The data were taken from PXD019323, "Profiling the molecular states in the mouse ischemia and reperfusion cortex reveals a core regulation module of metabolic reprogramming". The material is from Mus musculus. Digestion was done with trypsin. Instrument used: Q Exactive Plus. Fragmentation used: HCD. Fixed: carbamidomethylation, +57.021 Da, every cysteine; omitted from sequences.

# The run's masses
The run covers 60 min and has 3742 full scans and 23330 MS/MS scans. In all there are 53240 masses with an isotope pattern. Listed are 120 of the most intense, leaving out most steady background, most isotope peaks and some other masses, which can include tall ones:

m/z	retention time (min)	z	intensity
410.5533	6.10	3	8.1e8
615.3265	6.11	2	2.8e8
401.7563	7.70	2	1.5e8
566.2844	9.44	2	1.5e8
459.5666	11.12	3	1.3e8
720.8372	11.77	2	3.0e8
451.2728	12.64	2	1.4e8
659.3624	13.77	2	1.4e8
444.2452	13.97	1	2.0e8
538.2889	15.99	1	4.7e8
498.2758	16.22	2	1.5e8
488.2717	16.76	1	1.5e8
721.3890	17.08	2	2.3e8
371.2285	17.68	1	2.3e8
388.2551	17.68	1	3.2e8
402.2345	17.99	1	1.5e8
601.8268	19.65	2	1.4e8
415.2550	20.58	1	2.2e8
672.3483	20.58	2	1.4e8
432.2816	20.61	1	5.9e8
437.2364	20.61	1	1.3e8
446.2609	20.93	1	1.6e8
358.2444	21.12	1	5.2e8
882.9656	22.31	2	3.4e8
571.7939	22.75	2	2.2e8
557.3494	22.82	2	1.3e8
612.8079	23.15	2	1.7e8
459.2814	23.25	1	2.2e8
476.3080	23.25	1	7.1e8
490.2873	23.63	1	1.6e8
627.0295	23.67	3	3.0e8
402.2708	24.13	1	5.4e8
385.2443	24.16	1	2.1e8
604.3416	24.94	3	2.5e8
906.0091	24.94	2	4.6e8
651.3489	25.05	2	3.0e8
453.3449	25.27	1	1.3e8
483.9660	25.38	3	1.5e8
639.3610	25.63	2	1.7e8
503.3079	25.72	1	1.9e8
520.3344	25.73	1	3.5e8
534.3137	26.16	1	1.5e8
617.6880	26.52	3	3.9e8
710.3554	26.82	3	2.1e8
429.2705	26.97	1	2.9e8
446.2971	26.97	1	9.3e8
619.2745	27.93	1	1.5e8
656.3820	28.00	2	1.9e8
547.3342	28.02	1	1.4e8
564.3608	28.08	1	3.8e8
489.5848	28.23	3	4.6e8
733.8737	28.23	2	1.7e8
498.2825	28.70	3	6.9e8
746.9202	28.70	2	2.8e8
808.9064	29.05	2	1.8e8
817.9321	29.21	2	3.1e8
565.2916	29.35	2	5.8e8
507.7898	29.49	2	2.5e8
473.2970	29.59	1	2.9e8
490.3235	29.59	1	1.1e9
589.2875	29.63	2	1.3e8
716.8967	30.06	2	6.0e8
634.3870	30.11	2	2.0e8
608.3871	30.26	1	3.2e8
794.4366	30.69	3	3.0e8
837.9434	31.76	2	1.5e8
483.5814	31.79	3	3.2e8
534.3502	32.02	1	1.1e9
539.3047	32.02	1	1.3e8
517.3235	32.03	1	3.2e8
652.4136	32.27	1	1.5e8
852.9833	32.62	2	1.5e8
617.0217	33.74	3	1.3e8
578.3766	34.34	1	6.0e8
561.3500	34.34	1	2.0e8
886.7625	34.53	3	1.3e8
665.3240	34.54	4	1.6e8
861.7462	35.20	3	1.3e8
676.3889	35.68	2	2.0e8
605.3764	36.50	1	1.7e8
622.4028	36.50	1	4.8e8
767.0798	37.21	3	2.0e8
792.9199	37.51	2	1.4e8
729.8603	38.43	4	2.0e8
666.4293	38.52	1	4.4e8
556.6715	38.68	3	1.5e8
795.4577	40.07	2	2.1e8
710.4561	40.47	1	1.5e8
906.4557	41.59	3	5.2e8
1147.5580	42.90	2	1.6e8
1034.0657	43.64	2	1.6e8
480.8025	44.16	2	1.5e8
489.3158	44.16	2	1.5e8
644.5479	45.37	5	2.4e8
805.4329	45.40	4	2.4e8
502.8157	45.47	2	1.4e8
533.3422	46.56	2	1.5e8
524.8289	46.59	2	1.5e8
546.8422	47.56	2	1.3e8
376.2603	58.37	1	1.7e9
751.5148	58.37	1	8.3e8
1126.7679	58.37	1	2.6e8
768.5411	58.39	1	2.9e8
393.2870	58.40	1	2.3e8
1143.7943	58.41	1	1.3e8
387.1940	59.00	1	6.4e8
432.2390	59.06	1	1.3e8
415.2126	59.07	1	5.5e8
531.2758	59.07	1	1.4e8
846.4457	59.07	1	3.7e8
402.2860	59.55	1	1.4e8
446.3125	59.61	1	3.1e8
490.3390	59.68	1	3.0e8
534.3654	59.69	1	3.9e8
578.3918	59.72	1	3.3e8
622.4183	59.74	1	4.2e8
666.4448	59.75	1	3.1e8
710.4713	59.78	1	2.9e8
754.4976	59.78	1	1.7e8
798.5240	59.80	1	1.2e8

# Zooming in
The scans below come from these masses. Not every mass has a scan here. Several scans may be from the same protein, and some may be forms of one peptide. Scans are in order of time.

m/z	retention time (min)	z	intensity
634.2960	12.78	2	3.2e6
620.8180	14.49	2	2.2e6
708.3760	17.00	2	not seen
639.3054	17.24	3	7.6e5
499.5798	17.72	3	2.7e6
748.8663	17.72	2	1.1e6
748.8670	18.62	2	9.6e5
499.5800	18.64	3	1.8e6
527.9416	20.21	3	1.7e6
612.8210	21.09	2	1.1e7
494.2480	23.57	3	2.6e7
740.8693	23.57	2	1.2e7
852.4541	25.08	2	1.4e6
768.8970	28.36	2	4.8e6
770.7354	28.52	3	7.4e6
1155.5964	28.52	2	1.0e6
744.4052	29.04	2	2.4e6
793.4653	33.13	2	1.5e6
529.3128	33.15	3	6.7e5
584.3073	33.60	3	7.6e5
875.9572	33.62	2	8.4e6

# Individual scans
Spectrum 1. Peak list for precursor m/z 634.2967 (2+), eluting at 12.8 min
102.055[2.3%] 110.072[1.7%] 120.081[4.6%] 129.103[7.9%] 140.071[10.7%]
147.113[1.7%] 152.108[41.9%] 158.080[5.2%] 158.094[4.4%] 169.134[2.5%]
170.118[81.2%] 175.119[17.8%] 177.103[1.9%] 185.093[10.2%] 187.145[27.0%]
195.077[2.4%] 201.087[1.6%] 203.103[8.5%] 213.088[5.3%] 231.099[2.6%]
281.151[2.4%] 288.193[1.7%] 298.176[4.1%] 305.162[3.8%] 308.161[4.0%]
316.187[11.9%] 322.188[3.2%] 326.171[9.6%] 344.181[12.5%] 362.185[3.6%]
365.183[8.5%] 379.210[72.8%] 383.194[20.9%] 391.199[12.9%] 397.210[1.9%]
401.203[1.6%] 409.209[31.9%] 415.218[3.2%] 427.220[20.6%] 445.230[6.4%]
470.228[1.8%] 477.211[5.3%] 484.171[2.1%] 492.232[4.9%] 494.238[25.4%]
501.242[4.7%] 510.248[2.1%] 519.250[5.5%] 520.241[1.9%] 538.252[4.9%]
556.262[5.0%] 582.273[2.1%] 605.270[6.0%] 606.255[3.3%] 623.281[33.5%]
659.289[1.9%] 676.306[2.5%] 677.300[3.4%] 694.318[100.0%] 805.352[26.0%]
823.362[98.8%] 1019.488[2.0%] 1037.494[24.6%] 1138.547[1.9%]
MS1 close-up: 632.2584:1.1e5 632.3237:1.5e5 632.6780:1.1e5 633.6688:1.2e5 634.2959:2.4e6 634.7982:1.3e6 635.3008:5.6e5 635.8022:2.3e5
Peptide: ETK(+86.04)EAEDGFR (90%)
Annotation:
102.055 a1
120.081 immonium F
158.094 y1-NH3
175.119 y1
201.087 EA internal
203.103 a2
213.088 b2-H2O
231.099 b2
288.193 TK(+86.04)-CO internal
298.176 TK(+86.04)-H2O internal
305.162 y2-NH3
316.187 TK(+86.04) internal
322.188 y2
326.171 K(+86.04)E-H2O internal
344.181 K(+86.04)E internal
362.185 y3-NH3
379.210 y3
397.210 K(+86.04)EA-H2O internal
415.218 K(+86.04)EA internal
427.220 b3-H2O
445.230 b3
477.211 y4-NH3
494.238 y4
510.248 y8-H2O++
519.250 y8++
556.262 b4-H2O
605.270 y5-H2O
606.255 y5-NH3
623.281 y5
676.306 y6-H2O
694.318 y6
805.352 y7-H2O
823.362 y7
1019.488 y8-H2O
1037.494 y8
1138.547 y9

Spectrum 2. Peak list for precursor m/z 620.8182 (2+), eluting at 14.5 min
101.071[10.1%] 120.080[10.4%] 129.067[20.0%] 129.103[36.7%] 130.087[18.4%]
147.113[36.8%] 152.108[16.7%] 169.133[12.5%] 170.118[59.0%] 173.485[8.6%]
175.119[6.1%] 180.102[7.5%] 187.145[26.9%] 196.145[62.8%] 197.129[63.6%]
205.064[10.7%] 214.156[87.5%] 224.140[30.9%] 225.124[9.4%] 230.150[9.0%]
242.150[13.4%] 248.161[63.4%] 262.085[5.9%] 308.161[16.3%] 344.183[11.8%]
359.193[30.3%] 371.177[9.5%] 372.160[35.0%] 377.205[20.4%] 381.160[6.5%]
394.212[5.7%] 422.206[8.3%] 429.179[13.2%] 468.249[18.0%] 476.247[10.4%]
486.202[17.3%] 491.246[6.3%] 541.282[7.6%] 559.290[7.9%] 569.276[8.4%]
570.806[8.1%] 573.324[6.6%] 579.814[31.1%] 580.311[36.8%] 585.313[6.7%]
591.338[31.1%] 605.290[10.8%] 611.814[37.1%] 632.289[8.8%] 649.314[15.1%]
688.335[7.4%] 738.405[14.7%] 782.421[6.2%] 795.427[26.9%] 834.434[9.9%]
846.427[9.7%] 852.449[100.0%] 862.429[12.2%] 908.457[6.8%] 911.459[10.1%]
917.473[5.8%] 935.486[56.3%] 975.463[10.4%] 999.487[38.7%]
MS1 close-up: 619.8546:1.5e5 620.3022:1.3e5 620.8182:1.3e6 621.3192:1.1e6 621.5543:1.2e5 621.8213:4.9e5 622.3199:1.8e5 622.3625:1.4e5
Peptide: QIM(+15.99)GGFK(+86.04)ETK (90%)
Annotation:
101.071 a1
120.080 immonium F
129.103 y1-H2O
130.087 y1-NH3
147.113 y1
205.064 M(+15.99)G internal
214.156 a2
224.140 b2-H2O
225.124 b2-NH3
230.150 y2-H2O
242.150 b2
248.161 y2
262.085 M(+15.99)GG internal
344.183 K(+86.04)E internal
359.193 y3-H2O
371.177 b3-H2O
372.160 b3-NH3
377.205 y3
429.179 b4-NH3
486.202 b5-NH3
491.246 y8-H2O++
573.324 y4-H2O
591.338 y4
611.814 precursor-H2O++
632.289 b6-H2O
738.405 y5
795.427 y6
834.434 y7-H2O
846.427 b7-H2O
852.449 y7
935.486 y8-CH4SO
975.463 b8-H2O
999.487 y8

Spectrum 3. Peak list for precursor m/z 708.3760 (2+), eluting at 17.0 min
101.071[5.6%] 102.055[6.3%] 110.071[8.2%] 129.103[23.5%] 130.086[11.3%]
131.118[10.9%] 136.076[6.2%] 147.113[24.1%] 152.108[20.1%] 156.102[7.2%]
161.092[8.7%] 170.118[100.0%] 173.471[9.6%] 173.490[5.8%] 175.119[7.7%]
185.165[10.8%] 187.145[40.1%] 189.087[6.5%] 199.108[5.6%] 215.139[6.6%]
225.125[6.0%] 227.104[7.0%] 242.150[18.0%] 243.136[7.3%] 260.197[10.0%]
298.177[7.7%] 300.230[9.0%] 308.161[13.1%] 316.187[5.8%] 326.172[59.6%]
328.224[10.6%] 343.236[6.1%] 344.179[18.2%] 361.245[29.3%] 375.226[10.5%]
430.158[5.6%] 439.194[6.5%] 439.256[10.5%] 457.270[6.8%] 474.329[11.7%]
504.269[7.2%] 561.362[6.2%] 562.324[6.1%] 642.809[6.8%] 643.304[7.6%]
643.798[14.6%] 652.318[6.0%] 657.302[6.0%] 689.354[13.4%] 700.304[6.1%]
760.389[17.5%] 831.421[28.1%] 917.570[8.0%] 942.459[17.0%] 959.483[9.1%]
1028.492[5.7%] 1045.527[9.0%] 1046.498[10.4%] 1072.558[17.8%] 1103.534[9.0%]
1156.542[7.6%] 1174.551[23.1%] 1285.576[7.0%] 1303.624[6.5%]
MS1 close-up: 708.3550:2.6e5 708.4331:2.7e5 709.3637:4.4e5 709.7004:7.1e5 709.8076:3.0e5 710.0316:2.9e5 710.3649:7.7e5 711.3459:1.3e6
Peptide: EK(+86.04)LQAANAEDIK (90%)
Annotation:
101.071 immonium Q
102.055 a1
129.103 y1-H2O
130.086 y1-NH3
147.113 y1
260.197 y2
316.187 a2
326.172 b2-H2O
344.179 b2
375.226 y3
430.158 NAED internal
439.256 b3-H2O
457.270 b3
504.269 y4
689.354 y6
760.389 y7
831.421 y8
942.459 y9-NH3
959.483 y9
1072.558 y10
1156.542 b10

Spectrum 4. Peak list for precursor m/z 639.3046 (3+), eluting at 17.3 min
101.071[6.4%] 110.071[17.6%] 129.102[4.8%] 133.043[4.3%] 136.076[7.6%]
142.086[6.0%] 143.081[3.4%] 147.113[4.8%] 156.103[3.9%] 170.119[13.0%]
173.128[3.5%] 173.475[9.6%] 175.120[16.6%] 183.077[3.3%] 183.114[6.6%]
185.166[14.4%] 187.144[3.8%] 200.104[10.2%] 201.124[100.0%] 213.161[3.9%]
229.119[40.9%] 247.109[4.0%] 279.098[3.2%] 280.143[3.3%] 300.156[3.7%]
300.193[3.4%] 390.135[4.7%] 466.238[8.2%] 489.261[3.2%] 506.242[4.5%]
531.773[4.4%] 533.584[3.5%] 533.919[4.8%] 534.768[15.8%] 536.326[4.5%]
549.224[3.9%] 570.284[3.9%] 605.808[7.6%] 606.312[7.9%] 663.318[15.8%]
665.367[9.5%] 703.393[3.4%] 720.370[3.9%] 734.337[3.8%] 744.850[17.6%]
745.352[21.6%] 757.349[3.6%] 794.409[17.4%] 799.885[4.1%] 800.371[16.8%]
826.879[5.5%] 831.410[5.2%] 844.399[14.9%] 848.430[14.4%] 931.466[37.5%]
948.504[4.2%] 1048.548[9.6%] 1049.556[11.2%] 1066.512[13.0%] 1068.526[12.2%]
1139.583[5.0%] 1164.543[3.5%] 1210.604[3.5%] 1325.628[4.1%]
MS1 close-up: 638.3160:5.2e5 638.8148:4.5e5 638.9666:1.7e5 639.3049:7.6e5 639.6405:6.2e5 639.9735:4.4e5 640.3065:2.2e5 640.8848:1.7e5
Peptide: DLAQYDAAHHEEFK(+86.04)R (85%) or another sequence or form (15%)
Annotation:
101.071 immonium Q
110.071 immonium H
136.076 immonium Y
143.081 AA internal
175.120 y1
200.104 AQ internal
201.124 a2
229.119 b2
279.098 YD internal
280.143 AAH internal
300.156 b3
466.238 y6++
534.768 y7++
536.326 y3
570.284 y8++
605.808 y9++
606.312 y9++ isotope
663.318 y10++
665.367 y4
744.850 y11++
745.352 y11++ isotope
794.409 y5
800.371 y12-NH3++
844.399 y13++
931.466 y6
1068.526 y7
1210.604 y9
1325.628 y10

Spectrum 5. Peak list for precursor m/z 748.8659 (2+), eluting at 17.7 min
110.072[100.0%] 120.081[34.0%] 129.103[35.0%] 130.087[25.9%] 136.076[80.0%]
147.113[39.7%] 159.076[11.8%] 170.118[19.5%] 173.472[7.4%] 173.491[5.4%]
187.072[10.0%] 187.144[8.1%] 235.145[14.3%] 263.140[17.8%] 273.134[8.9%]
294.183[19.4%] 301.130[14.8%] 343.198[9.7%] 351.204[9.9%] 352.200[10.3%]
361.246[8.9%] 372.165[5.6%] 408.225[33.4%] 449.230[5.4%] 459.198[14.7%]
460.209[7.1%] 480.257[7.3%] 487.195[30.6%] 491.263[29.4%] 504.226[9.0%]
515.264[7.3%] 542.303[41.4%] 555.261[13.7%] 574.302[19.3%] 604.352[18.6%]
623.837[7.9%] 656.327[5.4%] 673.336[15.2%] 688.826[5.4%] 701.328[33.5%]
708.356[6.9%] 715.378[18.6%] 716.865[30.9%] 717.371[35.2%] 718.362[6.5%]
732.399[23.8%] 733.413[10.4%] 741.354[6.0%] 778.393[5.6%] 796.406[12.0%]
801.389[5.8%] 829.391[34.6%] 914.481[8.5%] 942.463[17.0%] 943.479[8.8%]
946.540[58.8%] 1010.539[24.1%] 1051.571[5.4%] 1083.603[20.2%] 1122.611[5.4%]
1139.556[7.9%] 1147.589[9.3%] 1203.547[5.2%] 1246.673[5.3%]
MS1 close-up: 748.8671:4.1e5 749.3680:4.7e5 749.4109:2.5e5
Peptide: DAYHK(+86.04)QIM(+15.99)GGFK (90%)
Annotation:
110.072 immonium H
120.081 immonium F
129.103 y1-H2O
130.087 y1-NH3
136.076 immonium Y
147.113 y1
159.076 a2
187.072 b2
273.134 YH-CO internal
294.183 y2
301.130 YH internal
343.198 K(+86.04)Q internal
351.204 y3
352.200 HK(+86.04) internal
372.165 AYH internal
408.225 y4
459.198 a4
480.257 HK(+86.04)Q internal
487.195 b4
491.263 y5-CH4SO
515.264 YHK(+86.04) internal
542.303 y9-CH4SO++
555.261 y5
574.302 y9++
604.352 y6-CH4SO
673.336 a5
701.328 b5
716.865 precursor-CH4SO++
717.371 precursor-CH4SO++ isotope
796.406 y7
801.389 a6
829.391 b6
914.481 a7
942.463 b7
946.540 y8-CH4SO
1010.539 y8
1083.603 y9-CH4SO
1139.556 b10-CH4SO
1147.589 y9
1203.547 b10

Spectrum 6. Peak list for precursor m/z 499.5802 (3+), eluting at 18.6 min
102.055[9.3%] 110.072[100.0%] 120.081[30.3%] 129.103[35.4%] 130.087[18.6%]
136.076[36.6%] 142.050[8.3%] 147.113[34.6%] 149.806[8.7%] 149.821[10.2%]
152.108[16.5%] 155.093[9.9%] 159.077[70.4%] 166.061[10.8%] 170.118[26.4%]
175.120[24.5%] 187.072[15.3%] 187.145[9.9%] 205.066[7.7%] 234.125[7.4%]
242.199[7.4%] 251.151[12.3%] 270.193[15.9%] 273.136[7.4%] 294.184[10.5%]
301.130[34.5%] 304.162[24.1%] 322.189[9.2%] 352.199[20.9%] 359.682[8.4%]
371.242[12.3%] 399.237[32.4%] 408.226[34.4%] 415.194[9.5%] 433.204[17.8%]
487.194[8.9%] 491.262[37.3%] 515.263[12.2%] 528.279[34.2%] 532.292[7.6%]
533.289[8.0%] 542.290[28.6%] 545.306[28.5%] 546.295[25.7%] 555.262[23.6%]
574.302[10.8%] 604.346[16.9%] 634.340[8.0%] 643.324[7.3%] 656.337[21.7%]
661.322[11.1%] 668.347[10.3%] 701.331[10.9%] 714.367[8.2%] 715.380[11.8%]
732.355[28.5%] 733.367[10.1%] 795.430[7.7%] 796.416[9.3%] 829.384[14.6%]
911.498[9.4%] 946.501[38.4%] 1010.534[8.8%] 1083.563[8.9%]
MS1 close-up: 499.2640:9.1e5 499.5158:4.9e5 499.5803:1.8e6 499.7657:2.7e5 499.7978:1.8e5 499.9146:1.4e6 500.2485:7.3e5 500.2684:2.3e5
The same neutral mass as scan 5, in a different charge state. Recurring here: that scan's b6, y1, y2, y4, y5, y7, y8 and y9++.
Peptide: DAYHK(+86.04)QIM(+15.99)GGFK (90%)
Annotation:
110.072 immonium H
120.081 immonium F
129.103 y1-H2O
130.087 y1-NH3
136.076 immonium Y
147.113 y1
159.077 a2
187.072 b2
294.184 y2
408.226 y4
415.194 b6++
487.194 b4
491.262 y5-CH4SO
515.263 YHK(+86.04) internal
555.262 y5
574.302 y9++
604.346 y6-CH4SO
643.324 YHK(+86.04)Q internal
668.347 y6
701.331 b5
796.416 y7
829.384 b6
1010.534 y8

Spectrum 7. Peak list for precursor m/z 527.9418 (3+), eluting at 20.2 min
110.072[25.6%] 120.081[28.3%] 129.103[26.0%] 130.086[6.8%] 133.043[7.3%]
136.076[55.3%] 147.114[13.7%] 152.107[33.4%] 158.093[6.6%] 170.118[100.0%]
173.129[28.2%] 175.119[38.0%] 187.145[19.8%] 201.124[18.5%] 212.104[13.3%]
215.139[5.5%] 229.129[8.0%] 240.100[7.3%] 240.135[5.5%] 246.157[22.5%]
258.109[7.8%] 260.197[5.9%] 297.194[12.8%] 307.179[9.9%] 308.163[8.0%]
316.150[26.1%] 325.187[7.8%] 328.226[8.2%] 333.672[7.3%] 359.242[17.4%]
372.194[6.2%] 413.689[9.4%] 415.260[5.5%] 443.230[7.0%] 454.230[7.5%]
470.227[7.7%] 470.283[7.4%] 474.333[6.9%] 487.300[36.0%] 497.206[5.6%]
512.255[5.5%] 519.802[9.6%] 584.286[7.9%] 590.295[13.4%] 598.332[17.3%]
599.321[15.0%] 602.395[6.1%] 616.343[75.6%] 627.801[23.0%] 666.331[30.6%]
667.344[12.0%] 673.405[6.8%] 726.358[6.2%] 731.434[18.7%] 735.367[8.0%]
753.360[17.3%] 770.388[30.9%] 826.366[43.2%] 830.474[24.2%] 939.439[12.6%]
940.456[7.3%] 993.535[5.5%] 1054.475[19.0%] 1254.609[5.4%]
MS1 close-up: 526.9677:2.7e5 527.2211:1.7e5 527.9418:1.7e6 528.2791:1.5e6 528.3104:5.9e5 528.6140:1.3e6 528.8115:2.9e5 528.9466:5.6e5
Peptide: LK(+86.04)SLDICHPQER (90%)
Annotation:
110.072 immonium H
133.043 immonium C(cam)
158.093 y1-NH3
175.119 y1
316.150 SLD internal
328.226 b2
333.672 y5++
413.689 y6++
415.260 b3
470.227 y7++
512.255 y4-NH3
584.286 y9++
627.801 y10++
666.331 y5
726.358 y11-NH3++
826.366 y6
939.439 y7
1054.475 y8
1254.609 y10

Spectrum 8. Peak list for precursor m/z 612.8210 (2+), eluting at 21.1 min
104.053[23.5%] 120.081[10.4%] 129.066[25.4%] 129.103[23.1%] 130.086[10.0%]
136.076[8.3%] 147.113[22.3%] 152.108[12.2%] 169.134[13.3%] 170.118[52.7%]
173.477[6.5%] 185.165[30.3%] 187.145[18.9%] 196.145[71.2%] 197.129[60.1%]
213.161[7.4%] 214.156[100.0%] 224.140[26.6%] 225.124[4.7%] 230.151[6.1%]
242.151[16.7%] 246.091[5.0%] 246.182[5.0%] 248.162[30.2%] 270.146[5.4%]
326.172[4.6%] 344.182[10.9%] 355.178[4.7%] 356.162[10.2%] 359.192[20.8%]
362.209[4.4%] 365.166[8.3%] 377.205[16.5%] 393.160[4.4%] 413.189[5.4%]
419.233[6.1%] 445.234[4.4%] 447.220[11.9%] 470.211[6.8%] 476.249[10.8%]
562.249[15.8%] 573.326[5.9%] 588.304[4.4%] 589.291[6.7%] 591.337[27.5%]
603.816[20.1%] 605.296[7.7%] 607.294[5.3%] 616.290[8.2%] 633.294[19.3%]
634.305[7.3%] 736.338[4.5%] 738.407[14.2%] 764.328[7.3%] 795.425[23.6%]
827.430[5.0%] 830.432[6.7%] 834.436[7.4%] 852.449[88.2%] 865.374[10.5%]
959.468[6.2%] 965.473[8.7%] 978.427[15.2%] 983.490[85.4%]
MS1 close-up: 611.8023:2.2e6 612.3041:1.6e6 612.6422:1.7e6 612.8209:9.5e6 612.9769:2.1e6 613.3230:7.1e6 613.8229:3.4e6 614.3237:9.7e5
Against scan 2, this peptide measures about 15.99 Da lighter. Recurring here: that scan's b2, y1, y2, y3, y4, y5, y6 and y7. Moved by the same mass: that scan's y8 to 983.490.
Peptide: QIMGGFK(+86.04)ETK (90%)
Annotation:
104.053 immonium M
120.081 immonium F
129.103 y1-H2O
130.086 y1-NH3
147.113 y1
214.156 a2
224.140 b2-H2O
225.124 b2-NH3
230.151 y2-H2O
242.151 b2
246.091 MGG internal
248.162 y2
326.172 K(+86.04)E-H2O internal
344.182 K(+86.04)E internal
355.178 b3-H2O
356.162 b3-NH3
359.192 y3-H2O
362.209 FK(+86.04) internal
377.205 y3
393.160 MGGF internal
413.189 b4-NH3
419.233 GFK(+86.04) internal
470.211 b5-NH3
476.249 GGFK(+86.04) internal
573.326 y4-H2O
591.337 y4
603.816 precursor-H2O++
616.290 b6-H2O
634.305 b6
738.407 y5
795.425 y6
830.432 b7-H2O
834.436 y7-H2O
852.449 y7
959.468 b8-H2O
965.473 y8-H2O
983.490 y8

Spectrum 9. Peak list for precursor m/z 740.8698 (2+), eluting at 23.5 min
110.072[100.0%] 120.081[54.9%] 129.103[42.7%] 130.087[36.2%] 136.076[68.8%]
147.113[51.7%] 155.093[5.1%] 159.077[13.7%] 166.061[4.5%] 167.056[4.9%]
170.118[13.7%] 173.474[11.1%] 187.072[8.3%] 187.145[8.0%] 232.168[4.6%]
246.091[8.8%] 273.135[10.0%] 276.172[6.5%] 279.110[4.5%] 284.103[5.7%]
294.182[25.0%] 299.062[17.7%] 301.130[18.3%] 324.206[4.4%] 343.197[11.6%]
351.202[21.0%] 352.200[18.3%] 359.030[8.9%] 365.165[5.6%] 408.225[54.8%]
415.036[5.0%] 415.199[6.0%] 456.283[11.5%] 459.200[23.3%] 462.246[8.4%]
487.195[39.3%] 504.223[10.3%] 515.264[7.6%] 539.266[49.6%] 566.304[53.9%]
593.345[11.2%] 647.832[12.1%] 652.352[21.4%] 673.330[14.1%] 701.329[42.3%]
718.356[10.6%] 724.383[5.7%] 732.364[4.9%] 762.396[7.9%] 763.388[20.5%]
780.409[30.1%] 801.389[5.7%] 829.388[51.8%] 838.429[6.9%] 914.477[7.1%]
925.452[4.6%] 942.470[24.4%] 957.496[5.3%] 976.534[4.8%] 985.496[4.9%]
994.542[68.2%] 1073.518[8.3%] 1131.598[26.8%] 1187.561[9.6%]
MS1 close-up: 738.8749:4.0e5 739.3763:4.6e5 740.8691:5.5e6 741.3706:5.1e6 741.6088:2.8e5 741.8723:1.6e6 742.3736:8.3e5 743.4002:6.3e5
Against scan 5, this peptide measures about 15.99 Da lighter. The peaks in common include that scan's b4, b5, b6, b7, y1, y2, y3 and y4. Moved by the same mass: that scan's b10 to 1187.561, y5 to 539.266, y7 to 780.409, y8 to 994.542, y9 to 1131.598.
Peptide: DAYHK(+86.04)QIMGGFK (90%)
Annotation:
110.072 immonium H
120.081 immonium F
129.103 y1-H2O
130.087 y1-NH3
136.076 immonium Y
147.113 y1
159.077 a2
187.072 b2
246.091 MGG internal
273.135 YH-CO internal
276.172 y2-H2O
294.182 y2
301.130 YH internal
324.206 HK(+86.04)-CO internal
343.197 K(+86.04)Q internal
351.202 y3
352.200 HK(+86.04) internal
408.225 y4
415.199 b6++
456.283 K(+86.04)QI internal
459.200 a4
487.195 b4
515.264 YHK(+86.04) internal
539.266 y5
566.304 y9++
593.345 HK(+86.04)QI internal
647.832 y10++
652.352 y6
673.330 a5
701.329 b5
763.388 y7-NH3
780.409 y7
801.389 a6
829.388 b6
914.477 a7
925.452 b7-NH3
942.470 b7
994.542 y8
1073.518 b8
1131.598 y9
1187.561 b10

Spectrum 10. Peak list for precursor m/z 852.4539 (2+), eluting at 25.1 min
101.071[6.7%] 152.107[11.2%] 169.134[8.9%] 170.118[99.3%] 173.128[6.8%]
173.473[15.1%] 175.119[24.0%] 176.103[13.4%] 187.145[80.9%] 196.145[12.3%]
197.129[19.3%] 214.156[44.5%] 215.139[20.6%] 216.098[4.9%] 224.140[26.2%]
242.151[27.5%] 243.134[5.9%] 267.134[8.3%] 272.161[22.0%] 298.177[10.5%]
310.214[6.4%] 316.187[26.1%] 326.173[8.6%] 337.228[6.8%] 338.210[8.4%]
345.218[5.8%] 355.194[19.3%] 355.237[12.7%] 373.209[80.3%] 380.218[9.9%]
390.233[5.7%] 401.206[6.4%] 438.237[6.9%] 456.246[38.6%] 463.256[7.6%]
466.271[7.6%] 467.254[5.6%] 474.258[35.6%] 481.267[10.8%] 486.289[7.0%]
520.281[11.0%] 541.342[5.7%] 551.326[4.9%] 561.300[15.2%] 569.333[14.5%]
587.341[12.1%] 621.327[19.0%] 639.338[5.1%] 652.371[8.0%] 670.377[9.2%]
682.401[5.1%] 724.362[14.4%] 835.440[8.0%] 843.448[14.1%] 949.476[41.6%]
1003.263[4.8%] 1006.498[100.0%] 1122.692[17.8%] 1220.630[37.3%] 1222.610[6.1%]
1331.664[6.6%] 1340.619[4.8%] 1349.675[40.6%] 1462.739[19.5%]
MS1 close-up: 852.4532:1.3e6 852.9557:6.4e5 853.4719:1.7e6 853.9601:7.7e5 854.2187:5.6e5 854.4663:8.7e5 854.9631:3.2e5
Peptide: QLIEK(+86.04)GPQYGSLER (90%)
Annotation:
101.071 a1
175.119 y1
214.156 a2
224.140 b2-H2O
242.151 b2
337.228 b3-H2O
338.210 b3-NH3
355.237 b3
401.206 EK(+86.04)G internal
466.271 b4-H2O
467.254 b4-NH3
561.300 y5
724.362 y6
843.448 precursor-H2O++
949.476 y8
1006.498 y9
1220.630 y10
1331.664 y11-H2O
1349.675 y11

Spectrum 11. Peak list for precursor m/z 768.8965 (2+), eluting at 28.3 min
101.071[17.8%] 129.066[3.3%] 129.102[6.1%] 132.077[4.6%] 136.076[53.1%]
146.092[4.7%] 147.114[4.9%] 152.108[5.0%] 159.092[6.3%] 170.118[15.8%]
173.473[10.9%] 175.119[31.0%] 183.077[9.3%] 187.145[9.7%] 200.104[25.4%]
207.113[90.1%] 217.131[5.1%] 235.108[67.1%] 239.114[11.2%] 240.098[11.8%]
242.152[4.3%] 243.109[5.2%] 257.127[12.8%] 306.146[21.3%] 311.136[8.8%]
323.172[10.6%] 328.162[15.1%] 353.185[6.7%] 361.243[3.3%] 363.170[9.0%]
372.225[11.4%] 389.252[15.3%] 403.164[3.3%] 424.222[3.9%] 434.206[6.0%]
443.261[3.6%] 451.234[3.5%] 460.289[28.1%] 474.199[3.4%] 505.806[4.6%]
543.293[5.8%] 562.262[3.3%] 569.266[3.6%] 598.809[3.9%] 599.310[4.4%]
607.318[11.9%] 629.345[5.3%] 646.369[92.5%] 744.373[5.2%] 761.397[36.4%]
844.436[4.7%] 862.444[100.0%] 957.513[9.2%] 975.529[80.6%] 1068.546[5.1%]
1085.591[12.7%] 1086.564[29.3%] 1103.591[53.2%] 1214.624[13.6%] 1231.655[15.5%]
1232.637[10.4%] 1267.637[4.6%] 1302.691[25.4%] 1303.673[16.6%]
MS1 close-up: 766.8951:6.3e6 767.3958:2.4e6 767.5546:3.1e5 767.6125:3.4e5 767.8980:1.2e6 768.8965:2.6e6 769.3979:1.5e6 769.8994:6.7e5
Peptide: AYAQQLTDWAK(+86.04)R (90%)
Annotation:
101.071 immonium Q
136.076 immonium Y
159.092 immonium W
175.119 y1
200.104 AQ internal
207.113 a2
235.108 b2
242.152 QL internal
257.127 QQ internal
306.146 b3
328.162 AQQ internal
363.170 YAQ internal
372.225 y2-NH3
389.252 y2
403.164 TDW internal
434.206 b4
443.261 y3-NH3
460.289 y3
474.199 TDWA internal
543.293 y8-H2O++
562.262 b5
607.318 y9-H2O++
629.345 y4-NH3
646.369 y4
744.373 y5-NH3
761.397 y5
844.436 y6-H2O
862.444 y6
957.513 y7-H2O
975.529 y7
1086.564 y8-NH3
1103.591 y8
1214.624 y9-NH3
1231.655 y9
1302.691 y10

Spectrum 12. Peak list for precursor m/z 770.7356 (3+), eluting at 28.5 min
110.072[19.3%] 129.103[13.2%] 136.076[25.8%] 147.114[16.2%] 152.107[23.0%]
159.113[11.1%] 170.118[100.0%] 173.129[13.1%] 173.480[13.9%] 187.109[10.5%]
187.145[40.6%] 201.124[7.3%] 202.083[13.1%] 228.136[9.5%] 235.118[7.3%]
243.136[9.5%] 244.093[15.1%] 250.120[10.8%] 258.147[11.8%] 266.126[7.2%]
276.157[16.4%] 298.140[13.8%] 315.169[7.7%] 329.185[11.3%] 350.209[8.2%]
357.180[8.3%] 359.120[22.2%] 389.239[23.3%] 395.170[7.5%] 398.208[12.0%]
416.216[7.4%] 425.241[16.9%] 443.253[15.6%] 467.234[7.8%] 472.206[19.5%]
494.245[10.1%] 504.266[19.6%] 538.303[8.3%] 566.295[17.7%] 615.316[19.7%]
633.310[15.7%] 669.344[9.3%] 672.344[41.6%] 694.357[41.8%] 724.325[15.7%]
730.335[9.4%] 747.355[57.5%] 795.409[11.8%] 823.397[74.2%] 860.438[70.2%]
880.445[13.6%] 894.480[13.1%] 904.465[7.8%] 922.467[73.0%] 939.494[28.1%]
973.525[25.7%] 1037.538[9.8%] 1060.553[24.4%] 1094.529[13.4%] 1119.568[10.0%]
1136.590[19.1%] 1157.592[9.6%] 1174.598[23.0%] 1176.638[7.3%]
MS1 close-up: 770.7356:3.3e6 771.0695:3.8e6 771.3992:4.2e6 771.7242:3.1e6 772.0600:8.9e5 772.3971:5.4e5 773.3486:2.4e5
Peptide: VSELHQEVK(+86.04)NSLLNEDLEK (90%)
Annotation:
110.072 immonium H
129.103 y1-H2O
147.114 y1
159.113 a2
173.129 SL-CO internal
187.109 b2
201.124 SL internal
202.083 NS internal
228.136 LN internal
243.136 EL internal
244.093 NE internal
258.147 y2-H2O
266.126 HQ internal
276.157 y2
298.140 b3-H2O
315.169 NSL internal
329.185 K(+86.04)N internal
357.180 QEV internal
359.120 NED internal
389.239 y3
395.170 HQE internal
398.208 K(+86.04)NS-H2O internal
416.216 K(+86.04)NS internal
425.241 EVK(+86.04)-H2O internal
443.253 EVK(+86.04) internal
472.206 LNED internal
504.266 y4
538.303 a5
566.295 b5
633.310 y5
669.344 b11++
694.357 b6
730.335 y6-NH3
747.355 y6
823.397 b7
860.438 y7
904.465 b8-H2O
922.467 b8
973.525 y8
1060.553 y9
1119.568 b9-NH3
1136.590 b9
1174.598 y10

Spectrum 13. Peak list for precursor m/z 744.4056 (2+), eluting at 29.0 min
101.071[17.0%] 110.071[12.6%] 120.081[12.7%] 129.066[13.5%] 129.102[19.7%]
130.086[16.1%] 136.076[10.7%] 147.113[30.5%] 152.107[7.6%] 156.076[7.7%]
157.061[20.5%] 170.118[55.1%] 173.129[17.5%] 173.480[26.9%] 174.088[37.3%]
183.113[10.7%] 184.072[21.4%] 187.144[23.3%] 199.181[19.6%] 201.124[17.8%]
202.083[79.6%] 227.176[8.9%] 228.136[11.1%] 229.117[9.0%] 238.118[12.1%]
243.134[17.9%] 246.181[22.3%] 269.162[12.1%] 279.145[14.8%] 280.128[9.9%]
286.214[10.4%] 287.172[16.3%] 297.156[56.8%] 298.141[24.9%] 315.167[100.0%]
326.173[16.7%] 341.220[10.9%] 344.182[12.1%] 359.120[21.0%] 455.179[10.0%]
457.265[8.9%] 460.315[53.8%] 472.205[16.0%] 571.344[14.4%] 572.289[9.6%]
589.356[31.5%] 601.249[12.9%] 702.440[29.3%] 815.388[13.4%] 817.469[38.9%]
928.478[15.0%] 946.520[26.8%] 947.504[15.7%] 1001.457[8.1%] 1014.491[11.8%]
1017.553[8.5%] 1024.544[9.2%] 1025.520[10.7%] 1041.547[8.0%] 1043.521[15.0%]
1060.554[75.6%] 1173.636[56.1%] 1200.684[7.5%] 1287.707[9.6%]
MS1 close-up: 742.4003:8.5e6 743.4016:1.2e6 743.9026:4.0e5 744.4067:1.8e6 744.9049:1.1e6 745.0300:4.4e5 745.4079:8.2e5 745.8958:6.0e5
Peptide: NSLLNEDLEK(+86.04)VK (90%)
Annotation:
129.102 y1-H2O
130.086 y1-NH3
147.113 y1
173.129 SL-CO internal
174.088 a2
183.113 SL-H2O internal
184.072 b2-H2O
199.181 LL-CO internal
201.124 SL internal
202.083 b2
227.176 LL internal
228.136 LN internal
229.117 DL internal
243.134 LE internal
246.181 y2
287.172 a3
297.156 b3-H2O
298.141 b3-NH3
315.167 b3
326.173 EK(+86.04)-H2O internal
341.220 LLN internal
344.182 EK(+86.04) internal
359.120 NED internal
457.265 LEK(+86.04) internal
460.315 y3
472.205 LNED internal
571.344 y4-H2O
572.289 DLEK(+86.04) internal
589.356 y4
702.440 y5
817.469 y6
946.520 y7
1043.521 y8-NH3
1060.554 y8
1173.636 y9

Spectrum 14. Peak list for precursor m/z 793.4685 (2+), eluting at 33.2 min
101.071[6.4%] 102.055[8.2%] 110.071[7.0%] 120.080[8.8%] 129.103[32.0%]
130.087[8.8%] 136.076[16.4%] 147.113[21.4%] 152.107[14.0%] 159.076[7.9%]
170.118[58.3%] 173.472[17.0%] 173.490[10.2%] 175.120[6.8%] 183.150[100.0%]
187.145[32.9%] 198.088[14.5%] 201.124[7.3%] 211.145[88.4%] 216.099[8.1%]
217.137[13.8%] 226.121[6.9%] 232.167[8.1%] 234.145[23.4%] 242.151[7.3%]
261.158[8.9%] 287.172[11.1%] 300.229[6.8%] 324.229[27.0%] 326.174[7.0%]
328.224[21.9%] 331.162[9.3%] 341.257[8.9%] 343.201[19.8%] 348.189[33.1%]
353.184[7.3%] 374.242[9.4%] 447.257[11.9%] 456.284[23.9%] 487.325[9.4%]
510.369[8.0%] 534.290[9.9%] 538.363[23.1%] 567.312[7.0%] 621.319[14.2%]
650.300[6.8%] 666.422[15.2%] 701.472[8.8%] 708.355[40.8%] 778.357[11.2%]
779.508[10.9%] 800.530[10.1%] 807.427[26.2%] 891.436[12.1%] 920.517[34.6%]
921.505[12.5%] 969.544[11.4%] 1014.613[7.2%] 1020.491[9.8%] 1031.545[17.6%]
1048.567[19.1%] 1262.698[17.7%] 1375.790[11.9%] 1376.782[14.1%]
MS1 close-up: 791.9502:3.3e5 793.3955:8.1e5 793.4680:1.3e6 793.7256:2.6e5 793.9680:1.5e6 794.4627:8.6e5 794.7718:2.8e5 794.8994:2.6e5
Peptide: PILK(+86.04)QLVSSSVNSK (90%)
Annotation:
101.071 immonium Q
129.103 y1-H2O
130.087 y1-NH3
147.113 y1
183.150 a2
211.145 b2
234.145 y2
242.151 QL internal
300.229 LK(+86.04)-CO internal
324.229 b3
328.224 LK(+86.04) internal
331.162 y3-NH3
343.201 K(+86.04)Q internal
348.189 y3
447.257 y4
456.284 LK(+86.04)Q internal
510.369 a4
534.290 y5
538.363 b4
621.319 y6
666.422 b5
708.355 y7
779.508 b6
807.427 y8
920.517 y9
1031.545 y10-NH3
1048.567 y10
1262.698 y11
1375.790 y12
1376.782 y12 isotope

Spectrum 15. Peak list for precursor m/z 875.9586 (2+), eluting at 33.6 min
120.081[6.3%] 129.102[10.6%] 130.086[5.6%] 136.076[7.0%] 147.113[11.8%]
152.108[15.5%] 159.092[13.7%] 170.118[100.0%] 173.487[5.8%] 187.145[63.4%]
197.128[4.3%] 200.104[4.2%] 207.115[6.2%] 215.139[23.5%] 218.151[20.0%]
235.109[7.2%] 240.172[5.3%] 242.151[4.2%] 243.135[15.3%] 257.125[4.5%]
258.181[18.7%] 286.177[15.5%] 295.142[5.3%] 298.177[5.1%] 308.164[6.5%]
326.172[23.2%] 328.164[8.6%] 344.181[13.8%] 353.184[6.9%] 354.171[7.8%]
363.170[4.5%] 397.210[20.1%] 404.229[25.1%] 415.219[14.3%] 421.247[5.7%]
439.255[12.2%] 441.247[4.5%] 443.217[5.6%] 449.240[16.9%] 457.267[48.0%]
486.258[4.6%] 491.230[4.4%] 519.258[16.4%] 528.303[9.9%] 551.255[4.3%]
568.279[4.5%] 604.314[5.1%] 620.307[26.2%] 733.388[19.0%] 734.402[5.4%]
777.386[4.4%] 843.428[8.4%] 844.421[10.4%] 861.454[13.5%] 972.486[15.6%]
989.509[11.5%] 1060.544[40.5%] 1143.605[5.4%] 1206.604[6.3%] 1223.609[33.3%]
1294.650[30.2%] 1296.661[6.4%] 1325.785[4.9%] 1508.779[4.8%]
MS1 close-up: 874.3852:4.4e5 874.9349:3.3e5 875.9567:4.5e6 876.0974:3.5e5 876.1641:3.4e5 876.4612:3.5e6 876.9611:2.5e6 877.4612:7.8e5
Peptide: IEK(+86.04)AYAQQLTDWAK (90%)
Annotation:
129.102 y1-H2O
130.086 y1-NH3
136.076 immonium Y
147.113 y1
159.092 immonium W
200.104 AQ internal
207.115 AY-CO internal
215.139 a2
218.151 y2
235.109 AY internal
242.151 QL internal
243.135 b2
257.125 QQ internal
258.181 K(+86.04)A-CO internal
286.177 K(+86.04)A internal
326.172 EK(+86.04)-H2O internal
328.164 AQQ internal
344.181 EK(+86.04) internal
363.170 YAQ internal
397.210 EK(+86.04)A-H2O internal
404.229 y3
415.219 EK(+86.04)A internal
439.255 b3-H2O
441.247 AQQL internal
449.240 K(+86.04)AY internal
457.267 b3
491.230 YAQQ internal
519.258 y4
528.303 b4
620.307 y5
733.388 y6
844.421 y7-NH3
861.454 y7
972.486 y8-NH3
989.509 y8
1060.544 y9
1223.609 y10
1294.650 y11
1508.779 y12

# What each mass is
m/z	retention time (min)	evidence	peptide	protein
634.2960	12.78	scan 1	ETK(+86.04)EAEDGFR	Pacsin1 (or a close relative)
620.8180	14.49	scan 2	QIM(+15.99)GGFK(+86.04)ETK	Pacsin1
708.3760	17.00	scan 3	EK(+86.04)LQAANAEDIK	Nucb1
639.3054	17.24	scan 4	DLAQYDAAHHEEFK(+86.04)R	Nucb1
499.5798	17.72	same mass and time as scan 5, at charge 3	DAYHK(+86.04)QIM(+15.99)GGFK	Pacsin1
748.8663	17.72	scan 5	DAYHK(+86.04)QIM(+15.99)GGFK	Pacsin1
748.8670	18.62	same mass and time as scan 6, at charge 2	DAYHK(+86.04)QIM(+15.99)GGFK	Pacsin1
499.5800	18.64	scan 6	DAYHK(+86.04)QIM(+15.99)GGFK	Pacsin1
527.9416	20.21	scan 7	LK(+86.04)SLDICHPQER	Acot9 (or a close relative)
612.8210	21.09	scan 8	QIMGGFK(+86.04)ETK	Pacsin1
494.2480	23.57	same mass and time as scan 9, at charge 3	DAYHK(+86.04)QIMGGFK	Pacsin1
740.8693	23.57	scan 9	DAYHK(+86.04)QIMGGFK	Pacsin1
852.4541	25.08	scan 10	QLIEK(+86.04)GPQYGSLER	Pacsin1
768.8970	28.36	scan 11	AYAQQLTDWAK(+86.04)R	Pacsin1
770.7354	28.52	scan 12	VSELHQEVK(+86.04)NSLLNEDLEK	Pacsin1
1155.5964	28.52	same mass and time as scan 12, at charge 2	VSELHQEVK(+86.04)NSLLNEDLEK	Pacsin1
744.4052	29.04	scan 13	NSLLNEDLEK(+86.04)VK	Pacsin1
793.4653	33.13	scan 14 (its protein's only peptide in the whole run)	PILK(+86.04)QLVSSSVNSK	Cdc42ep4 (rests on one peptide)
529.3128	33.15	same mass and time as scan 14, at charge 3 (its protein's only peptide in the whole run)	PILK(+86.04)QLVSSSVNSK	Cdc42ep4 (rests on one peptide)
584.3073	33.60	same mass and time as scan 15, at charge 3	IEK(+86.04)AYAQQLTDWAK	Pacsin1
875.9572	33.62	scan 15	IEK(+86.04)AYAQQLTDWAK	Pacsin1

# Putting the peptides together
- Scans 1, 2, 5, 6, 8, 9, 10, 11, 12, 13 and 15: 8 peptides of Protein kinase C and casein kinase substrate in neurons protein 1 (Pacsin1, Q61644). These scans cover residues 49-63, 66-79, 91-111 and 116-137 of its 441 residues. 1 of the peptides could also come from a close relative.
- Scans 3 and 4: 2 peptides of Nucleobindin-1 (Nucb1, Q02819). These scans cover residues 69-80 and 163-177 of its 459 residues.